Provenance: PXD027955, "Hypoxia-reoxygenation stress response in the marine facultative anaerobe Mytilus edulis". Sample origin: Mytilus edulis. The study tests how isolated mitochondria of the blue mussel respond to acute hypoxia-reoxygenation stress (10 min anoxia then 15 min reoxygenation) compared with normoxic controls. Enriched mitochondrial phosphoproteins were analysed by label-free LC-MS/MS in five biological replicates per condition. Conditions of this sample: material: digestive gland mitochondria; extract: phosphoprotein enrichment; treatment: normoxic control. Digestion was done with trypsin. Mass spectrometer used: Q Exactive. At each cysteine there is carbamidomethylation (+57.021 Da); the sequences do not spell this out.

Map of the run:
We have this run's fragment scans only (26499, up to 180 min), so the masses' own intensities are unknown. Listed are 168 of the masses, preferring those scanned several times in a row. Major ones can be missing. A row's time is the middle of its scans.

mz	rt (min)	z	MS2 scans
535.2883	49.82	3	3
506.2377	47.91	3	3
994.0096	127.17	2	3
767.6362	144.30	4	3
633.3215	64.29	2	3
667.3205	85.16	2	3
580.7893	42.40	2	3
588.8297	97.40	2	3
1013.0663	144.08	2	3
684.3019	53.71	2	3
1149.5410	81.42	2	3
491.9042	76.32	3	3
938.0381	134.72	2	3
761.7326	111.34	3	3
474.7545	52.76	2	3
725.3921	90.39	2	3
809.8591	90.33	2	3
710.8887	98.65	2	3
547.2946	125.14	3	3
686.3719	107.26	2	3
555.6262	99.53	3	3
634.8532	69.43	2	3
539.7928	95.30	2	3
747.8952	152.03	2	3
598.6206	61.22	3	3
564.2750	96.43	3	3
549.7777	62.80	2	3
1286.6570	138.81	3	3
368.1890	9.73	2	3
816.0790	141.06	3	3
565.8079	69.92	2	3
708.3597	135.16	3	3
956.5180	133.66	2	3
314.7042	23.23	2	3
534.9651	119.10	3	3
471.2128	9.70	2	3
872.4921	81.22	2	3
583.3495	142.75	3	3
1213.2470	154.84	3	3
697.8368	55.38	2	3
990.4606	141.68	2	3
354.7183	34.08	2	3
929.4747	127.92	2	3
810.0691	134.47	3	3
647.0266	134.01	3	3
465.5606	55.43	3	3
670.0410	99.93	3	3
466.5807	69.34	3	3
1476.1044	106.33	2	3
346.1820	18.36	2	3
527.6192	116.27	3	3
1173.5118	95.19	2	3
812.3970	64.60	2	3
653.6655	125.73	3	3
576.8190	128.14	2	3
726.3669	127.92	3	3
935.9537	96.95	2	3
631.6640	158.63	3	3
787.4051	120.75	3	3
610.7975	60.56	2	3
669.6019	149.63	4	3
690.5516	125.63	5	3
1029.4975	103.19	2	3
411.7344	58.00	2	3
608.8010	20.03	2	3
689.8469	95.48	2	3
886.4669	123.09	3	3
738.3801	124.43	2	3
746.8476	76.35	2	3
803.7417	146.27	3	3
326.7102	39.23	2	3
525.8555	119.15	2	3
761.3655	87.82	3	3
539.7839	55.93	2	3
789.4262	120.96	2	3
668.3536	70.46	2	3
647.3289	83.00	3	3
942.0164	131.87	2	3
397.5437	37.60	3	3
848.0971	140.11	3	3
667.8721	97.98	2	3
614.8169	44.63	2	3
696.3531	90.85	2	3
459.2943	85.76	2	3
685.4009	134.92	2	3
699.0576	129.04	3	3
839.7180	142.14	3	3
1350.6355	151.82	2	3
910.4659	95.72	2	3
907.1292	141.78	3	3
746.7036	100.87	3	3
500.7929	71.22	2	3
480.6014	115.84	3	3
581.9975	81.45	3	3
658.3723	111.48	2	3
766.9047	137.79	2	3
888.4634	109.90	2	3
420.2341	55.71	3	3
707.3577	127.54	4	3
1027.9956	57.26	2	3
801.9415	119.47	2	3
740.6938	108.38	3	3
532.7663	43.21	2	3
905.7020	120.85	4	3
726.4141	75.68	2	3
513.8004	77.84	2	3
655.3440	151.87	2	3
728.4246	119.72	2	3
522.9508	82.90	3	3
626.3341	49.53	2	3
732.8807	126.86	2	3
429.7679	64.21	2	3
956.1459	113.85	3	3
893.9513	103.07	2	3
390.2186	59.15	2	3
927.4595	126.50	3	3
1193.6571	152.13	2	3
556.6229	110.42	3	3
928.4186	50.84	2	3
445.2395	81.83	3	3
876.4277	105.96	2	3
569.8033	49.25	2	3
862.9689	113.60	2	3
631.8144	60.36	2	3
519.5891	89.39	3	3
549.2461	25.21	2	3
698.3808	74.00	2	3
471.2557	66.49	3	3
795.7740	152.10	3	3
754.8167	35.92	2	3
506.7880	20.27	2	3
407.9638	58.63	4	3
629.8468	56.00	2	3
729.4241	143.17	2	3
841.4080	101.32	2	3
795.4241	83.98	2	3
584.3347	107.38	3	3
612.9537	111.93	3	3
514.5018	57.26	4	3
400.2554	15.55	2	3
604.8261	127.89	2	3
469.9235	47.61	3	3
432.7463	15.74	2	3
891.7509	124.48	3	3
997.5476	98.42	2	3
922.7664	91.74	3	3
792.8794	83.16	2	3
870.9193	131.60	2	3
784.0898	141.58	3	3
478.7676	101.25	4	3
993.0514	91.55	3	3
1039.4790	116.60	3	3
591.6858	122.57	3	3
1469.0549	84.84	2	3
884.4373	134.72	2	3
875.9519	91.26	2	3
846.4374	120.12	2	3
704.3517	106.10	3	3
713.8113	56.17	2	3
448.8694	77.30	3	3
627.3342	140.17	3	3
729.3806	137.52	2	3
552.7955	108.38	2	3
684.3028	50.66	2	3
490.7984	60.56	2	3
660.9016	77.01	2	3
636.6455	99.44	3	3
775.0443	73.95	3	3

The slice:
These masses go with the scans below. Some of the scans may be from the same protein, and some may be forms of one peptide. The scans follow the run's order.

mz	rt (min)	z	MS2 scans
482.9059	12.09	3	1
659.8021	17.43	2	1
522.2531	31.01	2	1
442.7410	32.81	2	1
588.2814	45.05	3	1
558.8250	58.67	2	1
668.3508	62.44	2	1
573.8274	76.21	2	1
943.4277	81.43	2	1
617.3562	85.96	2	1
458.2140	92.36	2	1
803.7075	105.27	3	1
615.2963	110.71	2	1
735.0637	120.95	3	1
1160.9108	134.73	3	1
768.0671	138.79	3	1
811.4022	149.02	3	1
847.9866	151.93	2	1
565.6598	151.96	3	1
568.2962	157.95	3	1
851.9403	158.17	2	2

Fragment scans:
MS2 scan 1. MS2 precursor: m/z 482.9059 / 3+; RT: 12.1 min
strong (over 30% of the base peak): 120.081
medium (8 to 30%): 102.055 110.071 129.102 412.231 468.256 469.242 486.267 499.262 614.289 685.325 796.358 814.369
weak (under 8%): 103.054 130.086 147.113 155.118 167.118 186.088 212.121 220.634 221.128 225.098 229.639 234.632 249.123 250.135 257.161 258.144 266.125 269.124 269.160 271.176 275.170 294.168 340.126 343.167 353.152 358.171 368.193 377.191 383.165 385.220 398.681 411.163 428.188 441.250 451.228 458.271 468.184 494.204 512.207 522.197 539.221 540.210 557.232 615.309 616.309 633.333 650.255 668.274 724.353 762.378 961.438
What it could be:
- KAANTFEADSHQK 99%
Labelled peaks: 102.055 = immonium E; 110.071 = immonium H; 120.081 = immonium F; 129.102 = y1-H2O; 130.086 = y1-NH3; 147.113 = y1; 186.088 = internal AN; 221.128 = internal TF-CO; 225.098 = internal SH; 234.632 = b5-H2O²⁺; 249.123 = internal TF; 250.135 = y4²⁺; 257.161 = y2-H2O; 258.144 = y2-NH3; 266.125 = internal HQ; 271.176 = b3; 275.170 = y2; 340.126 = internal DSH; 343.167 = y6²⁺; 358.171 = internal AANT; 368.193 = b4-NH3; 385.220 = b4; 398.681 = y7-H2O²⁺; 411.163 = internal ADSH; 412.231 = y3; 458.271 = a5; 468.184 = internal DSHQ; 468.256 = b5-H2O; 469.242 = b5-NH3; 486.267 = b5; 499.262 = y4; 614.289 = y5; 616.309 = b6-NH3; 633.333 = b6; 685.325 = y6; 762.378 = b7; 796.358 = y7-H2O; 814.369 = y7; 961.438 = y8

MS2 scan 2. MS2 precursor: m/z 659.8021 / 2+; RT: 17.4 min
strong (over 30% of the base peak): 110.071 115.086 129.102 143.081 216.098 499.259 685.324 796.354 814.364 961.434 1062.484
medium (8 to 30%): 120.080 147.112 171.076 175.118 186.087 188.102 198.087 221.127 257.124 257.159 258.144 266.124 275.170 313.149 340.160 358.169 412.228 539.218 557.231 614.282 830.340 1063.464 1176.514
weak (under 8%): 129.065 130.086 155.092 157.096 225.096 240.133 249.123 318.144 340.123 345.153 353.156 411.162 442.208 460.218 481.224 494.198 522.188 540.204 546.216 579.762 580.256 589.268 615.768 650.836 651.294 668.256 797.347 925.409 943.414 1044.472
Relative to scan 1, this peptide measures about 128.11 Da lighter. Recurring here: that scan's y1, y2, y3, y4, y5, y6, y7 and y8. Moved by the same mass: that scan's b5 to 358.169 (b4 here).
What it could be:
- AANTFEADSHQK 99%
Labelled peaks: 110.071 = immonium H; 115.086 = a2; 120.080 = immonium F; 129.102 = y1-H2O; 130.086 = y1-NH3; 143.081 = b2; 147.112 = y1; 186.087 = internal AN; 188.102 = internal NT-CO; 198.087 = internal NT-H2O; 216.098 = internal NT; 221.127 = internal TF-CO; 225.096 = internal SH; 249.123 = internal TF; 257.124 = b3; 257.159 = y2-H2O; 258.144 = y2-NH3; 266.124 = internal HQ; 275.170 = y2; 340.123 = internal DSH; 340.160 = b4-H2O; 353.156 = internal SHQ; 358.169 = b4; 411.162 = internal ADSH; 412.228 = y3; 481.224 = y8²⁺; 499.259 = y4; 579.762 = y10-H2O²⁺; 580.256 = y10-NH3²⁺; 614.282 = y5; 615.768 = y11-NH3²⁺; 651.294 = prec-NH3²⁺; 685.324 = y6; 796.354 = y7-H2O; 797.347 = y7-NH3; 814.364 = y7; 943.414 = y8-H2O; 961.434 = y8; 1044.472 = y9-H2O; 1062.484 = y9; 1176.514 = y10

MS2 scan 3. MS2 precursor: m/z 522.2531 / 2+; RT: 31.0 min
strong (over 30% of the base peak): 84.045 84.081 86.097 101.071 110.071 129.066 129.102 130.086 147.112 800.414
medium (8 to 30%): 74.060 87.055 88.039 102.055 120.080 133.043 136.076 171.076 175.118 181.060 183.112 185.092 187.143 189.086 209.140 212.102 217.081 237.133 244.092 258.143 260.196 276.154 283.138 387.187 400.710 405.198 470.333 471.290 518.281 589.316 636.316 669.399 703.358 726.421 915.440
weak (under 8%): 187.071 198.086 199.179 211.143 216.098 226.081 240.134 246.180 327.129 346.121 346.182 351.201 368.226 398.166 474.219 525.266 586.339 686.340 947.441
What it could be:
- GADPNALEEK 99%
Labelled peaks: 84.045 = immonium E-H2O; 84.081 = immonium K-NH3; 86.097 = immonium L/I; 87.055 = immonium N; 88.039 = immonium D; 101.071 = a2; 102.055 = immonium E; 129.066 = b2; 129.102 = y1-H2O; 130.086 = y1-NH3; 147.112 = y1; 187.071 = internal AD; 212.102 = internal PN; 216.098 = a3; 226.081 = b3-H2O; 244.092 = b3; 258.143 = y2-H2O; 276.154 = y2; 283.138 = internal PNA; 327.129 = internal DPN; 387.187 = y3-H2O; 398.166 = internal ADPN; 400.710 = y7²⁺; 405.198 = y3; 518.281 = y4; 525.266 = internal PNALE; 589.316 = y5; 686.340 = y6-NH3; 703.358 = y6; 800.414 = y7; 915.440 = y8

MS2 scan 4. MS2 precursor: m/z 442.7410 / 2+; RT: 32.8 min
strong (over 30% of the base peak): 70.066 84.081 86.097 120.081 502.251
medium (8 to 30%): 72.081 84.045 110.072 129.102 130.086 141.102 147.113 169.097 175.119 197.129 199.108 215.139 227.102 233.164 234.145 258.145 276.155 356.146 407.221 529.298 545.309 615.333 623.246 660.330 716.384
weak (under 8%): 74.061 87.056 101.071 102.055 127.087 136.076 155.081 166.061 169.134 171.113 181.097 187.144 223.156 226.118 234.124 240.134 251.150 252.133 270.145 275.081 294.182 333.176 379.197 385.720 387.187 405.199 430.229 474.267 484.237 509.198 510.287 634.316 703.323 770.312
What it could be:
- APTIPEEK 99%
Labelled peaks: 70.066 = immonium P; 74.061 = immonium T; 84.045 = immonium E-H2O; 84.081 = immonium K-NH3; 86.097 = immonium L/I; 102.055 = immonium E; 129.102 = y1-H2O; 130.086 = y1-NH3; 141.102 = a2; 147.113 = y1; 169.097 = b2; 171.113 = internal PT-CO; 181.097 = internal PT-H2O; 187.144 = internal TI-CO; 197.129 = internal TI-H2O; 199.108 = internal PT; 215.139 = internal TI; 227.102 = internal PE; 252.133 = b3-H2O; 258.145 = y2-H2O; 270.145 = b3; 276.155 = y2; 356.146 = internal PEE; 387.187 = y3-H2O; 405.199 = y3; 407.221 = y7²⁺; 484.237 = y4-H2O; 502.251 = y4; 615.333 = y5; 716.384 = y6

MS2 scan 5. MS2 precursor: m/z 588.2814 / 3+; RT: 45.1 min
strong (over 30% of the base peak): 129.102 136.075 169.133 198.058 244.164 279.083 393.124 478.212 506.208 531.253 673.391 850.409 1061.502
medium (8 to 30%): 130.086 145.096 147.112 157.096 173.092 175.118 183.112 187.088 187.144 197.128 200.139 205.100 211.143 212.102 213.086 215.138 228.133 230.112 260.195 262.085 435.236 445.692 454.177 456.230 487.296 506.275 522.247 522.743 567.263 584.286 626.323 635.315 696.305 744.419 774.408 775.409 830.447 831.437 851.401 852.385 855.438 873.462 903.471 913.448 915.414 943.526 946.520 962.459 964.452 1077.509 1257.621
What it could be:
- M(ox)MNIPVPNSQEACKK 60%
- MM(ox)NIPVPNSQEACKK 35%
The peaks do not settle the modification site.
Labelled peaks under the best match: 129.102 = y1-H2O; 130.086 = y1-NH3; 147.112 = y1; 279.083 = b2; 393.124 = b3; 435.236 = y3; 478.212 = a4; 506.208 = b4; 506.275 = y4; 522.247 = y9-H2O²⁺; 522.743 = y9-NH3²⁺; 531.253 = y9²⁺; 635.315 = y5; 850.409 = y7; 964.452 = y8; 1061.502 = y9; 1257.621 = y11

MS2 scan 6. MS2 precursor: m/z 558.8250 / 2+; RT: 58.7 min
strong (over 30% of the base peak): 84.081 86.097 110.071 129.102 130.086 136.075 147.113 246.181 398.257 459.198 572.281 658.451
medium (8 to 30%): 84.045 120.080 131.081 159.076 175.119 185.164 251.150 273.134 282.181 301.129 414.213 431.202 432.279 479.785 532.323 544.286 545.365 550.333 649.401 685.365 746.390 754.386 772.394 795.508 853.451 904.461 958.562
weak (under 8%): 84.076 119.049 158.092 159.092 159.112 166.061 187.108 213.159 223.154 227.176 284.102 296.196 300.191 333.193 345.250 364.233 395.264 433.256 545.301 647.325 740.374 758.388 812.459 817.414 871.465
What it could be:
- SAYHLLSVVK 99%
Labelled peaks: 84.081 = immonium K-NH3; 86.097 = immonium L/I; 110.071 = immonium H; 129.102 = y1-H2O; 130.086 = y1-NH3; 131.081 = a2; 136.075 = immonium Y; 147.113 = y1; 159.076 = b2; 159.112 = internal SV-CO; 187.108 = internal SV; 223.154 = internal HL-CO; 227.176 = internal LL; 246.181 = y2; 251.150 = internal HL; 273.134 = internal YH-CO; 282.181 = internal LSV-H2O; 300.191 = internal LSV; 301.129 = internal YH; 345.250 = y3; 364.233 = internal HLL; 398.257 = y7²⁺; 414.213 = internal YHL; 431.202 = a4; 432.279 = y4; 459.198 = b4; 479.785 = y8²⁺; 544.286 = a5; 545.365 = y5; 572.281 = b5; 658.451 = y6; 685.365 = b6; 754.386 = b7-H2O; 772.394 = b7; 795.508 = y7; 853.451 = b8-H2O; 871.465 = b8; 958.562 = y8

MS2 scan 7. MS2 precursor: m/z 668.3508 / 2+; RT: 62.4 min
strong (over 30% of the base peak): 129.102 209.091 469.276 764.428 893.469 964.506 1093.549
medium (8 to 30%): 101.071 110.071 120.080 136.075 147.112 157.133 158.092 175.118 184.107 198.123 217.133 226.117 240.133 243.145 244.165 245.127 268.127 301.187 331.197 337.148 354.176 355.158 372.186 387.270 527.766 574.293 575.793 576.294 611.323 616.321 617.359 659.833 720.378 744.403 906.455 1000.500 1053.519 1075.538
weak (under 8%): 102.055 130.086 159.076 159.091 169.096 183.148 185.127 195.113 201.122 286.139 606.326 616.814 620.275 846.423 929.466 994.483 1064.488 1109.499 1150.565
What it could be:
- NKEAEFTELVR 99%
Labelled peaks: 102.055 = immonium E; 120.080 = immonium F; 158.092 = y1-NH3; 175.118 = y1; 226.117 = b2-NH3; 243.145 = b2; 354.176 = b3-H2O; 355.158 = b3-NH3; 372.186 = b3; 387.270 = y3; 611.323 = y10²⁺; 617.359 = y5; 659.833 = prec-NH3²⁺; 764.428 = y6; 893.469 = y7; 964.506 = y8; 1075.538 = y9-H2O; 1093.549 = y9

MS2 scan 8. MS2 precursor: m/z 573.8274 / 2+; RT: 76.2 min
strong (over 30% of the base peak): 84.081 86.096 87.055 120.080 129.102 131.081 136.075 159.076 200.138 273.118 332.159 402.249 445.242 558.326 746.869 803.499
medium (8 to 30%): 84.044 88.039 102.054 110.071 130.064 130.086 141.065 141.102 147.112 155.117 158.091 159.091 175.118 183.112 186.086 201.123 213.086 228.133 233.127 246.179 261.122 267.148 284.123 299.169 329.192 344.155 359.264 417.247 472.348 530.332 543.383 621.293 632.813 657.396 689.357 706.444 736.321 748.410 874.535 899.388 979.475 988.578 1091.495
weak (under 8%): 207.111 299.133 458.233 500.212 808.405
What it could be:
- SANAPYALLVK 99%
Labelled peaks: 84.081 = immonium K-NH3; 86.096 = immonium L/I; 87.055 = immonium N; 129.102 = y1-H2O; 130.086 = y1-NH3; 131.081 = a2; 136.075 = immonium Y; 141.065 = b2-H2O; 147.112 = y1; 159.076 = b2; 246.179 = y2; 273.118 = b3; 332.159 = internal APY; 344.155 = b4; 359.264 = y3; 402.249 = y7²⁺; 445.242 = internal PYAL; 472.348 = y4; 543.383 = y5; 558.326 = internal PYALL; 657.396 = internal PYALLV; 706.444 = y6; 803.499 = y7; 874.535 = y8; 988.578 = y9

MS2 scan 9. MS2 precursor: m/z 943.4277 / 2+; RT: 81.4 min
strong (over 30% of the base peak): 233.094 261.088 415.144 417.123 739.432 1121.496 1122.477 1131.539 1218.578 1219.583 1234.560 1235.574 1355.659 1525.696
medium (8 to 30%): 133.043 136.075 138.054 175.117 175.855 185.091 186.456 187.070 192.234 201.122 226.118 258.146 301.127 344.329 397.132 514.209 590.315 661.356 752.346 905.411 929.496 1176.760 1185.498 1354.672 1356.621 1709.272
What it could be:
- DADDIHSSDINWQNVR with an M+1 precursor 90%
Labelled peaks: 175.117 = y1; 187.070 = b2; 417.123 = b4; 929.496 = y7; 1131.539 = y9; 1218.578 = y10; 1219.583 = y10 13C; 1355.659 = y11

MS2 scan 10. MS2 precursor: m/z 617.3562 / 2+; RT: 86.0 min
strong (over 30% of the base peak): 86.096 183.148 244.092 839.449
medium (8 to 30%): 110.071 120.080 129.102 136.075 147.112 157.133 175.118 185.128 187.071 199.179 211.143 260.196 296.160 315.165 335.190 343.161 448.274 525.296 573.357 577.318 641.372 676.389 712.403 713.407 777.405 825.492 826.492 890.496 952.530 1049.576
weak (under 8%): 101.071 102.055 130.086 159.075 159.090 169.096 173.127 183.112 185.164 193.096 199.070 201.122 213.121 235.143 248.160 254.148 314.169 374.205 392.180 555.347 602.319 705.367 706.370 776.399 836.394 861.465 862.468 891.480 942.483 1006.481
What it could be:
- IAPIYVELSTK 99%
Labelled peaks: 86.096 = immonium L/I; 102.055 = immonium E; 129.102 = y1-H2O; 130.086 = y1-NH3; 136.075 = immonium Y; 147.112 = y1; 157.133 = a2; 185.128 = b2; 248.160 = y2; 335.190 = y3; 374.205 = internal PIY; 392.180 = internal YVE; 448.274 = y4; 525.296 = y9²⁺; 577.318 = y5; 602.319 = internal PIYVE; 676.389 = y6; 839.449 = y7; 952.530 = y8; 1049.576 = y9

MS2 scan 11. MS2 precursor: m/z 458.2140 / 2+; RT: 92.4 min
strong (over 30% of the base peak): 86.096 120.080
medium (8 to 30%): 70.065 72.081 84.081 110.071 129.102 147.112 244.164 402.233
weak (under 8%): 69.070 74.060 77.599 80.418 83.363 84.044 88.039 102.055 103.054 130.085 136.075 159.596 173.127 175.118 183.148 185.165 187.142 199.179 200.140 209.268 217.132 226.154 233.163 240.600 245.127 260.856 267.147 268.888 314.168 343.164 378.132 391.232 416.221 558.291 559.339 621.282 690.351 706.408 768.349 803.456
What it could be:
- FFDDFPK 98%
Labelled peaks: 70.065 = immonium P; 84.081 = immonium K-NH3; 88.039 = immonium D; 120.080 = immonium F; 129.102 = y1-H2O; 130.085 = y1-NH3; 147.112 = y1; 217.132 = internal FP-CO; 226.154 = y2-H2O; 244.164 = y2; 245.127 = internal FP; 267.147 = a2; 391.232 = y3; 621.282 = y5; 768.349 = y6

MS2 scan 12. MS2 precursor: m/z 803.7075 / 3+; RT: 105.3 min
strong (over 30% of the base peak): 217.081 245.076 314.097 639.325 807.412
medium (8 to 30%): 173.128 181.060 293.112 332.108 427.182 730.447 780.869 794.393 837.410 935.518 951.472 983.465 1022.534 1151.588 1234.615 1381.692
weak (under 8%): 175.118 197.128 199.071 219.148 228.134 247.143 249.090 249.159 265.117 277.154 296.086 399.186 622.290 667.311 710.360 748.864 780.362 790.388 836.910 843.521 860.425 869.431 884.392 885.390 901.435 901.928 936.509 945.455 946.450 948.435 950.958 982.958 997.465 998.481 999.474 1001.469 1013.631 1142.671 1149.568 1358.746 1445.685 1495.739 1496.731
What it could be:
- DESLYEINFM(ox)ESKPAPGFYR 99%
Labelled peaks: 175.118 = y1; 217.081 = a2; 228.134 = internal IN; 245.076 = b2; 249.159 = internal LY-CO; 265.117 = internal YE-CO; 277.154 = internal LY; 293.112 = internal YE; 314.097 = b3-H2O; 332.108 = b3; 427.182 = b4-H2O; 622.290 = y5-NH3; 639.325 = y5; 710.360 = y6; 780.362 = y13²⁺; 780.869 = y13²⁺ 13C; 790.388 = y7-NH3; 807.412 = y7; 836.910 = y14²⁺; 837.410 = y14²⁺ 13C; 869.431 = y15-CH4SO²⁺; 901.435 = y15²⁺; 901.928 = y15²⁺ 13C; 935.518 = y8; 950.958 = y16-CH4SO²⁺; 982.958 = y16²⁺; 1022.534 = y9; 1151.588 = y10; 1234.615 = y11-CH4SO; 1381.692 = y12-CH4SO; 1445.685 = y12

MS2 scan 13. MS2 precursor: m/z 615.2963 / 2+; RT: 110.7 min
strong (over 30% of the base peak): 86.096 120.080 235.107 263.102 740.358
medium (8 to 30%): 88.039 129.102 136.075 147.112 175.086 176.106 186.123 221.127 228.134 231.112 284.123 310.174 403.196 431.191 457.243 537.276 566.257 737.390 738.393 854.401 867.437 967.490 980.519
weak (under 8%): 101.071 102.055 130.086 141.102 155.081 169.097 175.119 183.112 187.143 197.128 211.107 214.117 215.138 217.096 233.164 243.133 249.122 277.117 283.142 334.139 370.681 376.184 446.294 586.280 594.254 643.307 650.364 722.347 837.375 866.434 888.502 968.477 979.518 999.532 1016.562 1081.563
What it could be:
- DFLNPGEFYK 99%
Labelled peaks: 86.096 = immonium L/I; 88.039 = a1; 102.055 = immonium E; 120.080 = immonium F; 129.102 = y1-H2O; 130.086 = y1-NH3; 136.075 = immonium Y; 147.112 = y1; 155.081 = internal PG; 228.134 = internal LN; 235.107 = a2; 249.122 = internal EF-CO; 263.102 = b2; 277.117 = internal EF; 284.123 = internal PGE; 310.174 = y2; 334.139 = internal GEF; 370.681 = y6²⁺; 376.184 = b3; 431.191 = internal PGEF; 457.243 = y3; 586.280 = y4; 594.254 = internal PGEFY; 643.307 = y5; 722.347 = y6-H2O; 740.358 = y6; 837.375 = y7-NH3; 854.401 = y7; 967.490 = y8

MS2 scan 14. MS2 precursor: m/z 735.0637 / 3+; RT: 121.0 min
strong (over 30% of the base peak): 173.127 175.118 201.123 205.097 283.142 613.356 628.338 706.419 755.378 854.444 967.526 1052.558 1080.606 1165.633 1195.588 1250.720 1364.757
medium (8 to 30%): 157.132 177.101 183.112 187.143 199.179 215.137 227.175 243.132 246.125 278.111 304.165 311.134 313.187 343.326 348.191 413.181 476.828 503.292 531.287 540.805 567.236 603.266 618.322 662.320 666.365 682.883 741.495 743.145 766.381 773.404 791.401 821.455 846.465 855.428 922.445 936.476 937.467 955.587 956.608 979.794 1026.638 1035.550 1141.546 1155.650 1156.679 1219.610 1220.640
What it could be:
- SIFYNNVNGIILVHDLTNR with an M+1 precursor 99%
Labelled peaks: 173.127 = a2; 175.118 = y1; 183.112 = b2-H2O; 201.123 = b2; 348.191 = b3; 503.292 = y4; 540.805 = y9²⁺; 618.322 = y5; 682.883 = y12²⁺; 755.378 = y6; 846.465 = y15²⁺; 854.444 = y7; 967.526 = y8; 1080.606 = y9; 1250.720 = y11; 1364.757 = y12

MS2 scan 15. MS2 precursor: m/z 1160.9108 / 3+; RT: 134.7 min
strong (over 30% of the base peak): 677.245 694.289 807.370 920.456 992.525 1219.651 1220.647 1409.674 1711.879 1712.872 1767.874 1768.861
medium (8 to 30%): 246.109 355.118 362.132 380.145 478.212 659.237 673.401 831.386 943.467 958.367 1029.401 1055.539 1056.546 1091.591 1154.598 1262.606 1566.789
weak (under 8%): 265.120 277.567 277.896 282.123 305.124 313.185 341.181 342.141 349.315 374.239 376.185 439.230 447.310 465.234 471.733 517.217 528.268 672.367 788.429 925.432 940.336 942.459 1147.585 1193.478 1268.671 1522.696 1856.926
What it could be: unknown

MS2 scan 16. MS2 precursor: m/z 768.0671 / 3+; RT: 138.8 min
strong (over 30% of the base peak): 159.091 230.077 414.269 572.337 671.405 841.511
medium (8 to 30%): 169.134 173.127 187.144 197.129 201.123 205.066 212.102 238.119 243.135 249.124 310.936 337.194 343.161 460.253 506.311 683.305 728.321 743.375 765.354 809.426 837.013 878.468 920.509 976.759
What it could be:
- DNLGGGDVTQIDYLGLVGTPVAK 90%
Labelled peaks: 169.134 = internal PV-CO; 197.129 = internal PV; 201.123 = y2-NH3; 230.077 = b2; 343.161 = b3; 414.269 = y4; 572.337 = y6; 671.405 = y7; 728.321 = b8; 841.511 = y9

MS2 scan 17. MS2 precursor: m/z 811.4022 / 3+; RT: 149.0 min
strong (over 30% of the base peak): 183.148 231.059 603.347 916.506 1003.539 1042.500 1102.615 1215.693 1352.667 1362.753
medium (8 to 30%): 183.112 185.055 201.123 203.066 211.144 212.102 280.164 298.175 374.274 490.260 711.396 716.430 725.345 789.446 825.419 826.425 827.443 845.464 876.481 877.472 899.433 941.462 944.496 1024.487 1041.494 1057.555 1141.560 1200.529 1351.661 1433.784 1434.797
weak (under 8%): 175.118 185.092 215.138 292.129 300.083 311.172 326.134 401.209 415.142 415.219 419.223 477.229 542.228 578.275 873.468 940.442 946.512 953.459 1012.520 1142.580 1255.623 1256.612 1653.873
What it could be:
- DDSPLSYGYAFLVSAEIGGDVKK with an M+1 precursor 99%
Labelled peaks: 183.112 = internal LS-H2O; 183.148 = internal PL-CO; 185.092 = internal SP; 201.123 = internal LS; 203.066 = a2; 211.144 = internal PL; 231.059 = b2; 280.164 = internal SPL-H2O; 292.129 = internal GYA; 298.175 = internal SPL; 300.083 = b3-H2O; 374.274 = y3; 415.142 = b4; 603.347 = y6; 716.430 = y7; 827.443 = y16²⁺; 845.464 = y8; 916.506 = y9; 1003.539 = y10; 1057.555 = y20²⁺; 1102.615 = y11; 1215.693 = y12; 1362.753 = y13; 1433.784 = y14; 1434.797 = y14 13C; 1653.873 = y16

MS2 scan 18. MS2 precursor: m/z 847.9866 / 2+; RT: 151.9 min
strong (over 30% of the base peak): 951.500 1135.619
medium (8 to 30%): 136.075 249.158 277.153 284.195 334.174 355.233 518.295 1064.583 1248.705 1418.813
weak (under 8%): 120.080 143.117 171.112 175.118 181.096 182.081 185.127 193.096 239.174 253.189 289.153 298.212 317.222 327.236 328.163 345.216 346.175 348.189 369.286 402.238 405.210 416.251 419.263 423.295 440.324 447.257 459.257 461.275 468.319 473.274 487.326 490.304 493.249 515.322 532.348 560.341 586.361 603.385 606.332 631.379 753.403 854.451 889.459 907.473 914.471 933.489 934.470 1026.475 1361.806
What it could be:
- YLGLLAIPTFLFGNR 99%
Labelled peaks: 120.080 = immonium F; 136.075 = immonium Y; 143.117 = internal LG-CO; 171.112 = internal LG; 175.118 = y1; 185.127 = internal LA; 249.158 = a2; 277.153 = b2; 284.195 = internal LGL; 298.212 = internal LLA; 328.163 = internal PTF-H2O; 334.174 = b3; 346.175 = internal PTF; 355.233 = internal GLLA; 419.263 = a4; 447.257 = b4; 459.257 = internal IPTF; 493.249 = y4; 532.348 = a5; 560.341 = b5; 603.385 = a6; 606.332 = y5; 631.379 = b6; 753.403 = y6; 854.451 = y7; 933.489 = y8-H2O; 934.470 = y8-NH3; 951.500 = y8; 1064.583 = y9; 1135.619 = y10; 1248.705 = y11; 1418.813 = y13

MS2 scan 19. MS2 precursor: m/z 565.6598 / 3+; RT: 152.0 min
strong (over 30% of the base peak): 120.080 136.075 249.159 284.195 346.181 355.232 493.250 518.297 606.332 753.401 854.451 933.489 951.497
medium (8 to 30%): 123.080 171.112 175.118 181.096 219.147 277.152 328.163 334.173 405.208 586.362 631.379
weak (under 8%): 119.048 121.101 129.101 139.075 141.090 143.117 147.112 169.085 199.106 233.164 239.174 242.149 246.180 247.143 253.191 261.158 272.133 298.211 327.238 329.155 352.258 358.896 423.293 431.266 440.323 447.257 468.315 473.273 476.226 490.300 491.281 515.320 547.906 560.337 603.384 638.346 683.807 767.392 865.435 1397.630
Same neutral mass as scan 18, in a different charge state and at about the same time. The peaks in common include scan 18's b5, b6, y1, y4, y5, y6, y7 and y8.
What it could be:
- YLGLLAIPTFLFGNR 99%
Labelled peaks: 120.080 = immonium F; 136.075 = immonium Y; 143.117 = internal LG-CO; 171.112 = internal LG; 175.118 = y1; 181.096 = internal PT-H2O; 199.106 = internal PT; 233.164 = internal FL-CO; 249.159 = a2; 261.158 = internal FL; 272.133 = y2-NH3; 277.152 = b2; 284.195 = internal LGL; 298.211 = internal LLA; 329.155 = y3-NH3; 334.173 = b3; 346.181 = y3; 355.232 = internal GLLA; 447.257 = b4; 476.226 = y4-NH3; 493.250 = y4; 560.337 = b5; 603.384 = a6; 606.332 = y5; 631.379 = b6; 753.401 = y6; 854.451 = y7; 933.489 = y8-H2O; 951.497 = y8

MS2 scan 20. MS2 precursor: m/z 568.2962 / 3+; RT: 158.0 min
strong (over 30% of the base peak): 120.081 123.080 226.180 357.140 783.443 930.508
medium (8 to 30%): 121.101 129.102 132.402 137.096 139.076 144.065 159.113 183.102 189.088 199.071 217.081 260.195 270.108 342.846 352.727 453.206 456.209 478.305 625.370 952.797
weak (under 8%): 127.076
What it could be:
- DTASVADIFSAFFALK 90%
Labelled peaks: 120.081 = immonium F; 129.102 = y1-H2O; 189.088 = a2; 199.071 = b2-H2O; 217.081 = b2; 260.195 = y2; 270.108 = b3-H2O; 357.140 = b4-H2O; 456.209 = b5-H2O; 478.305 = y4; 625.370 = y5; 783.443 = y7; 930.508 = y8

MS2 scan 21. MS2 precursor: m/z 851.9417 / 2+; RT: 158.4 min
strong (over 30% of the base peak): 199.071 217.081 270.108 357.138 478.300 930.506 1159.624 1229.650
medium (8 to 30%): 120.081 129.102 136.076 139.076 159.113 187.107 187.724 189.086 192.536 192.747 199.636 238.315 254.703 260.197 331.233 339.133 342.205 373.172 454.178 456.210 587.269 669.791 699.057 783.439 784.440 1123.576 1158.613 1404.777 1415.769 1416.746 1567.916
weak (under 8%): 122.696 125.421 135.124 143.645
The same neutral mass as scan 20, in a different charge state and at about the same time. Recurring here: that scan's b2, y2, y4, y7 and y8.
What it could be:
- DTASVADIFSAFFALK 99%
Labelled peaks: 120.081 = immonium F; 129.102 = y1-H2O; 159.113 = internal SV-CO; 187.107 = internal SV; 189.086 = a2; 199.071 = b2-H2O; 217.081 = b2; 260.197 = y2; 270.108 = b3-H2O; 331.233 = y3; 357.138 = b4-H2O; 373.172 = internal SVAD; 456.210 = b5-H2O; 478.300 = y4; 783.439 = y7; 930.506 = y8; 1158.613 = y10; 1229.650 = y11; 1415.769 = y13

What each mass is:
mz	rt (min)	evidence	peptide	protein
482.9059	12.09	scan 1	KAANTFEADSHQK	Dolichyl-diphosphooligosaccharide--protein glycosyltransferase subunit 2 (A0A8S3UP20)
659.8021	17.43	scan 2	AANTFEADSHQK	Dolichyl-diphosphooligosaccharide--protein glycosyltransferase subunit 2 (A0A8S3UP20)
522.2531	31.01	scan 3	GADPNALEEK	Thioredoxin-like protein 1 (A0A8S3QJ24)
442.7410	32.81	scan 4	APTIPEEK	Dolichyl-diphosphooligosaccharide--protein glycosyltransferase subunit 2 (A0A8S3UP20)
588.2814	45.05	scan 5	M(ox)MNIPVPNSQEACKK (site uncertain)	Dolichyl-diphosphooligosaccharide--protein glycosyltransferase subunit 2 (A0A8S3UP20)
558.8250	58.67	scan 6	SAYHLLSVVK	Dolichyl-diphosphooligosaccharide--protein glycosyltransferase subunit 2 (A0A8S3UP20)
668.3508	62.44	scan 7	NKEAEFTELVR	2-hydroxyacyl-CoA lyase 2 (A0A8S3RW58)
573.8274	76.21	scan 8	SANAPYALLVK	2-hydroxyacyl-CoA lyase 2 (A0A8S3RW58)
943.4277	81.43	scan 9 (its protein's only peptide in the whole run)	DADDIHSSDINWQNVR with an M+1 precursor	Uncharacterized protein (A0A8S3RLN8) (rests on one peptide)
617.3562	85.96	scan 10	IAPIYVELSTK	Thioredoxin-like protein 1 (A0A8S3QJ24)
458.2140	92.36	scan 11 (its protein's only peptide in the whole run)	FFDDFPK	NBAS (A0A8S3QUA8) (rests on one peptide)
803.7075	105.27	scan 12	DESLYEINFM(ox)ESKPAPGFYR	Dolichyl-diphosphooligosaccharide--protein glycosyltransferase subunit 2 (A0A8S3UP20)
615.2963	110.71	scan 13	DFLNPGEFYK	2-hydroxyacyl-CoA lyase 2 (A0A8S3RW58)
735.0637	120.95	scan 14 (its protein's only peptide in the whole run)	SIFYNNVNGIILVHDLTNR with an M+1 precursor	Rab-like protein 3 (A0A8S3SBA4) (rests on one peptide)
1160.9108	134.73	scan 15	unknown	-
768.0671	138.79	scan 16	DNLGGGDVTQIDYLGLVGTPVAK	Thioredoxin-like protein 1 (A0A8S3QJ24)
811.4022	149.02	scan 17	DDSPLSYGYAFLVSAEIGGDVKK with an M+1 precursor	Dolichyl-diphosphooligosaccharide--protein glycosyltransferase subunit 2 (A0A8S3UP20)
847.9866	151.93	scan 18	YLGLLAIPTFLFGNR	Dolichyl-diphosphooligosaccharide--protein glycosyltransferase subunit 2 (A0A8S3UP20)
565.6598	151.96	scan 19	YLGLLAIPTFLFGNR	Dolichyl-diphosphooligosaccharide--protein glycosyltransferase subunit 2 (A0A8S3UP20)
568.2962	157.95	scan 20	DTASVADIFSAFFALK	Dolichyl-diphosphooligosaccharide--protein glycosyltransferase subunit 2 (A0A8S3UP20)
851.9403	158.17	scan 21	DTASVADIFSAFFALK	Dolichyl-diphosphooligosaccharide--protein glycosyltransferase subunit 2 (A0A8S3UP20)

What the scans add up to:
- Scans 1, 2, 4, 5, 6, 12, 17, 18, 19, 20 and 21: 9 peptides of Dolichyl-diphosphooligosaccharide--protein glycosyltransferase subunit 2 (MEDL_56107, A0A8S3UP20). These scans cover residues 59-73, 116-131, 153-175, 221-228, 247-256, 325-344, 402-414 and 584-598 of its 612 residues.
- Scans 3, 10 and 16: 3 peptides of Thioredoxin-like protein 1 (MEDL_10218, A0A8S3QJ24). These scans cover residues 477-487, 530-539 and 687-709 of its 726 residues.
- Scans 7, 8 and 13: 3 peptides of 2-hydroxyacyl-CoA lyase 2 (MEDL_24594, A0A8S3RW58). These scans cover residues 70-90 and 236-246 of its 460 residues.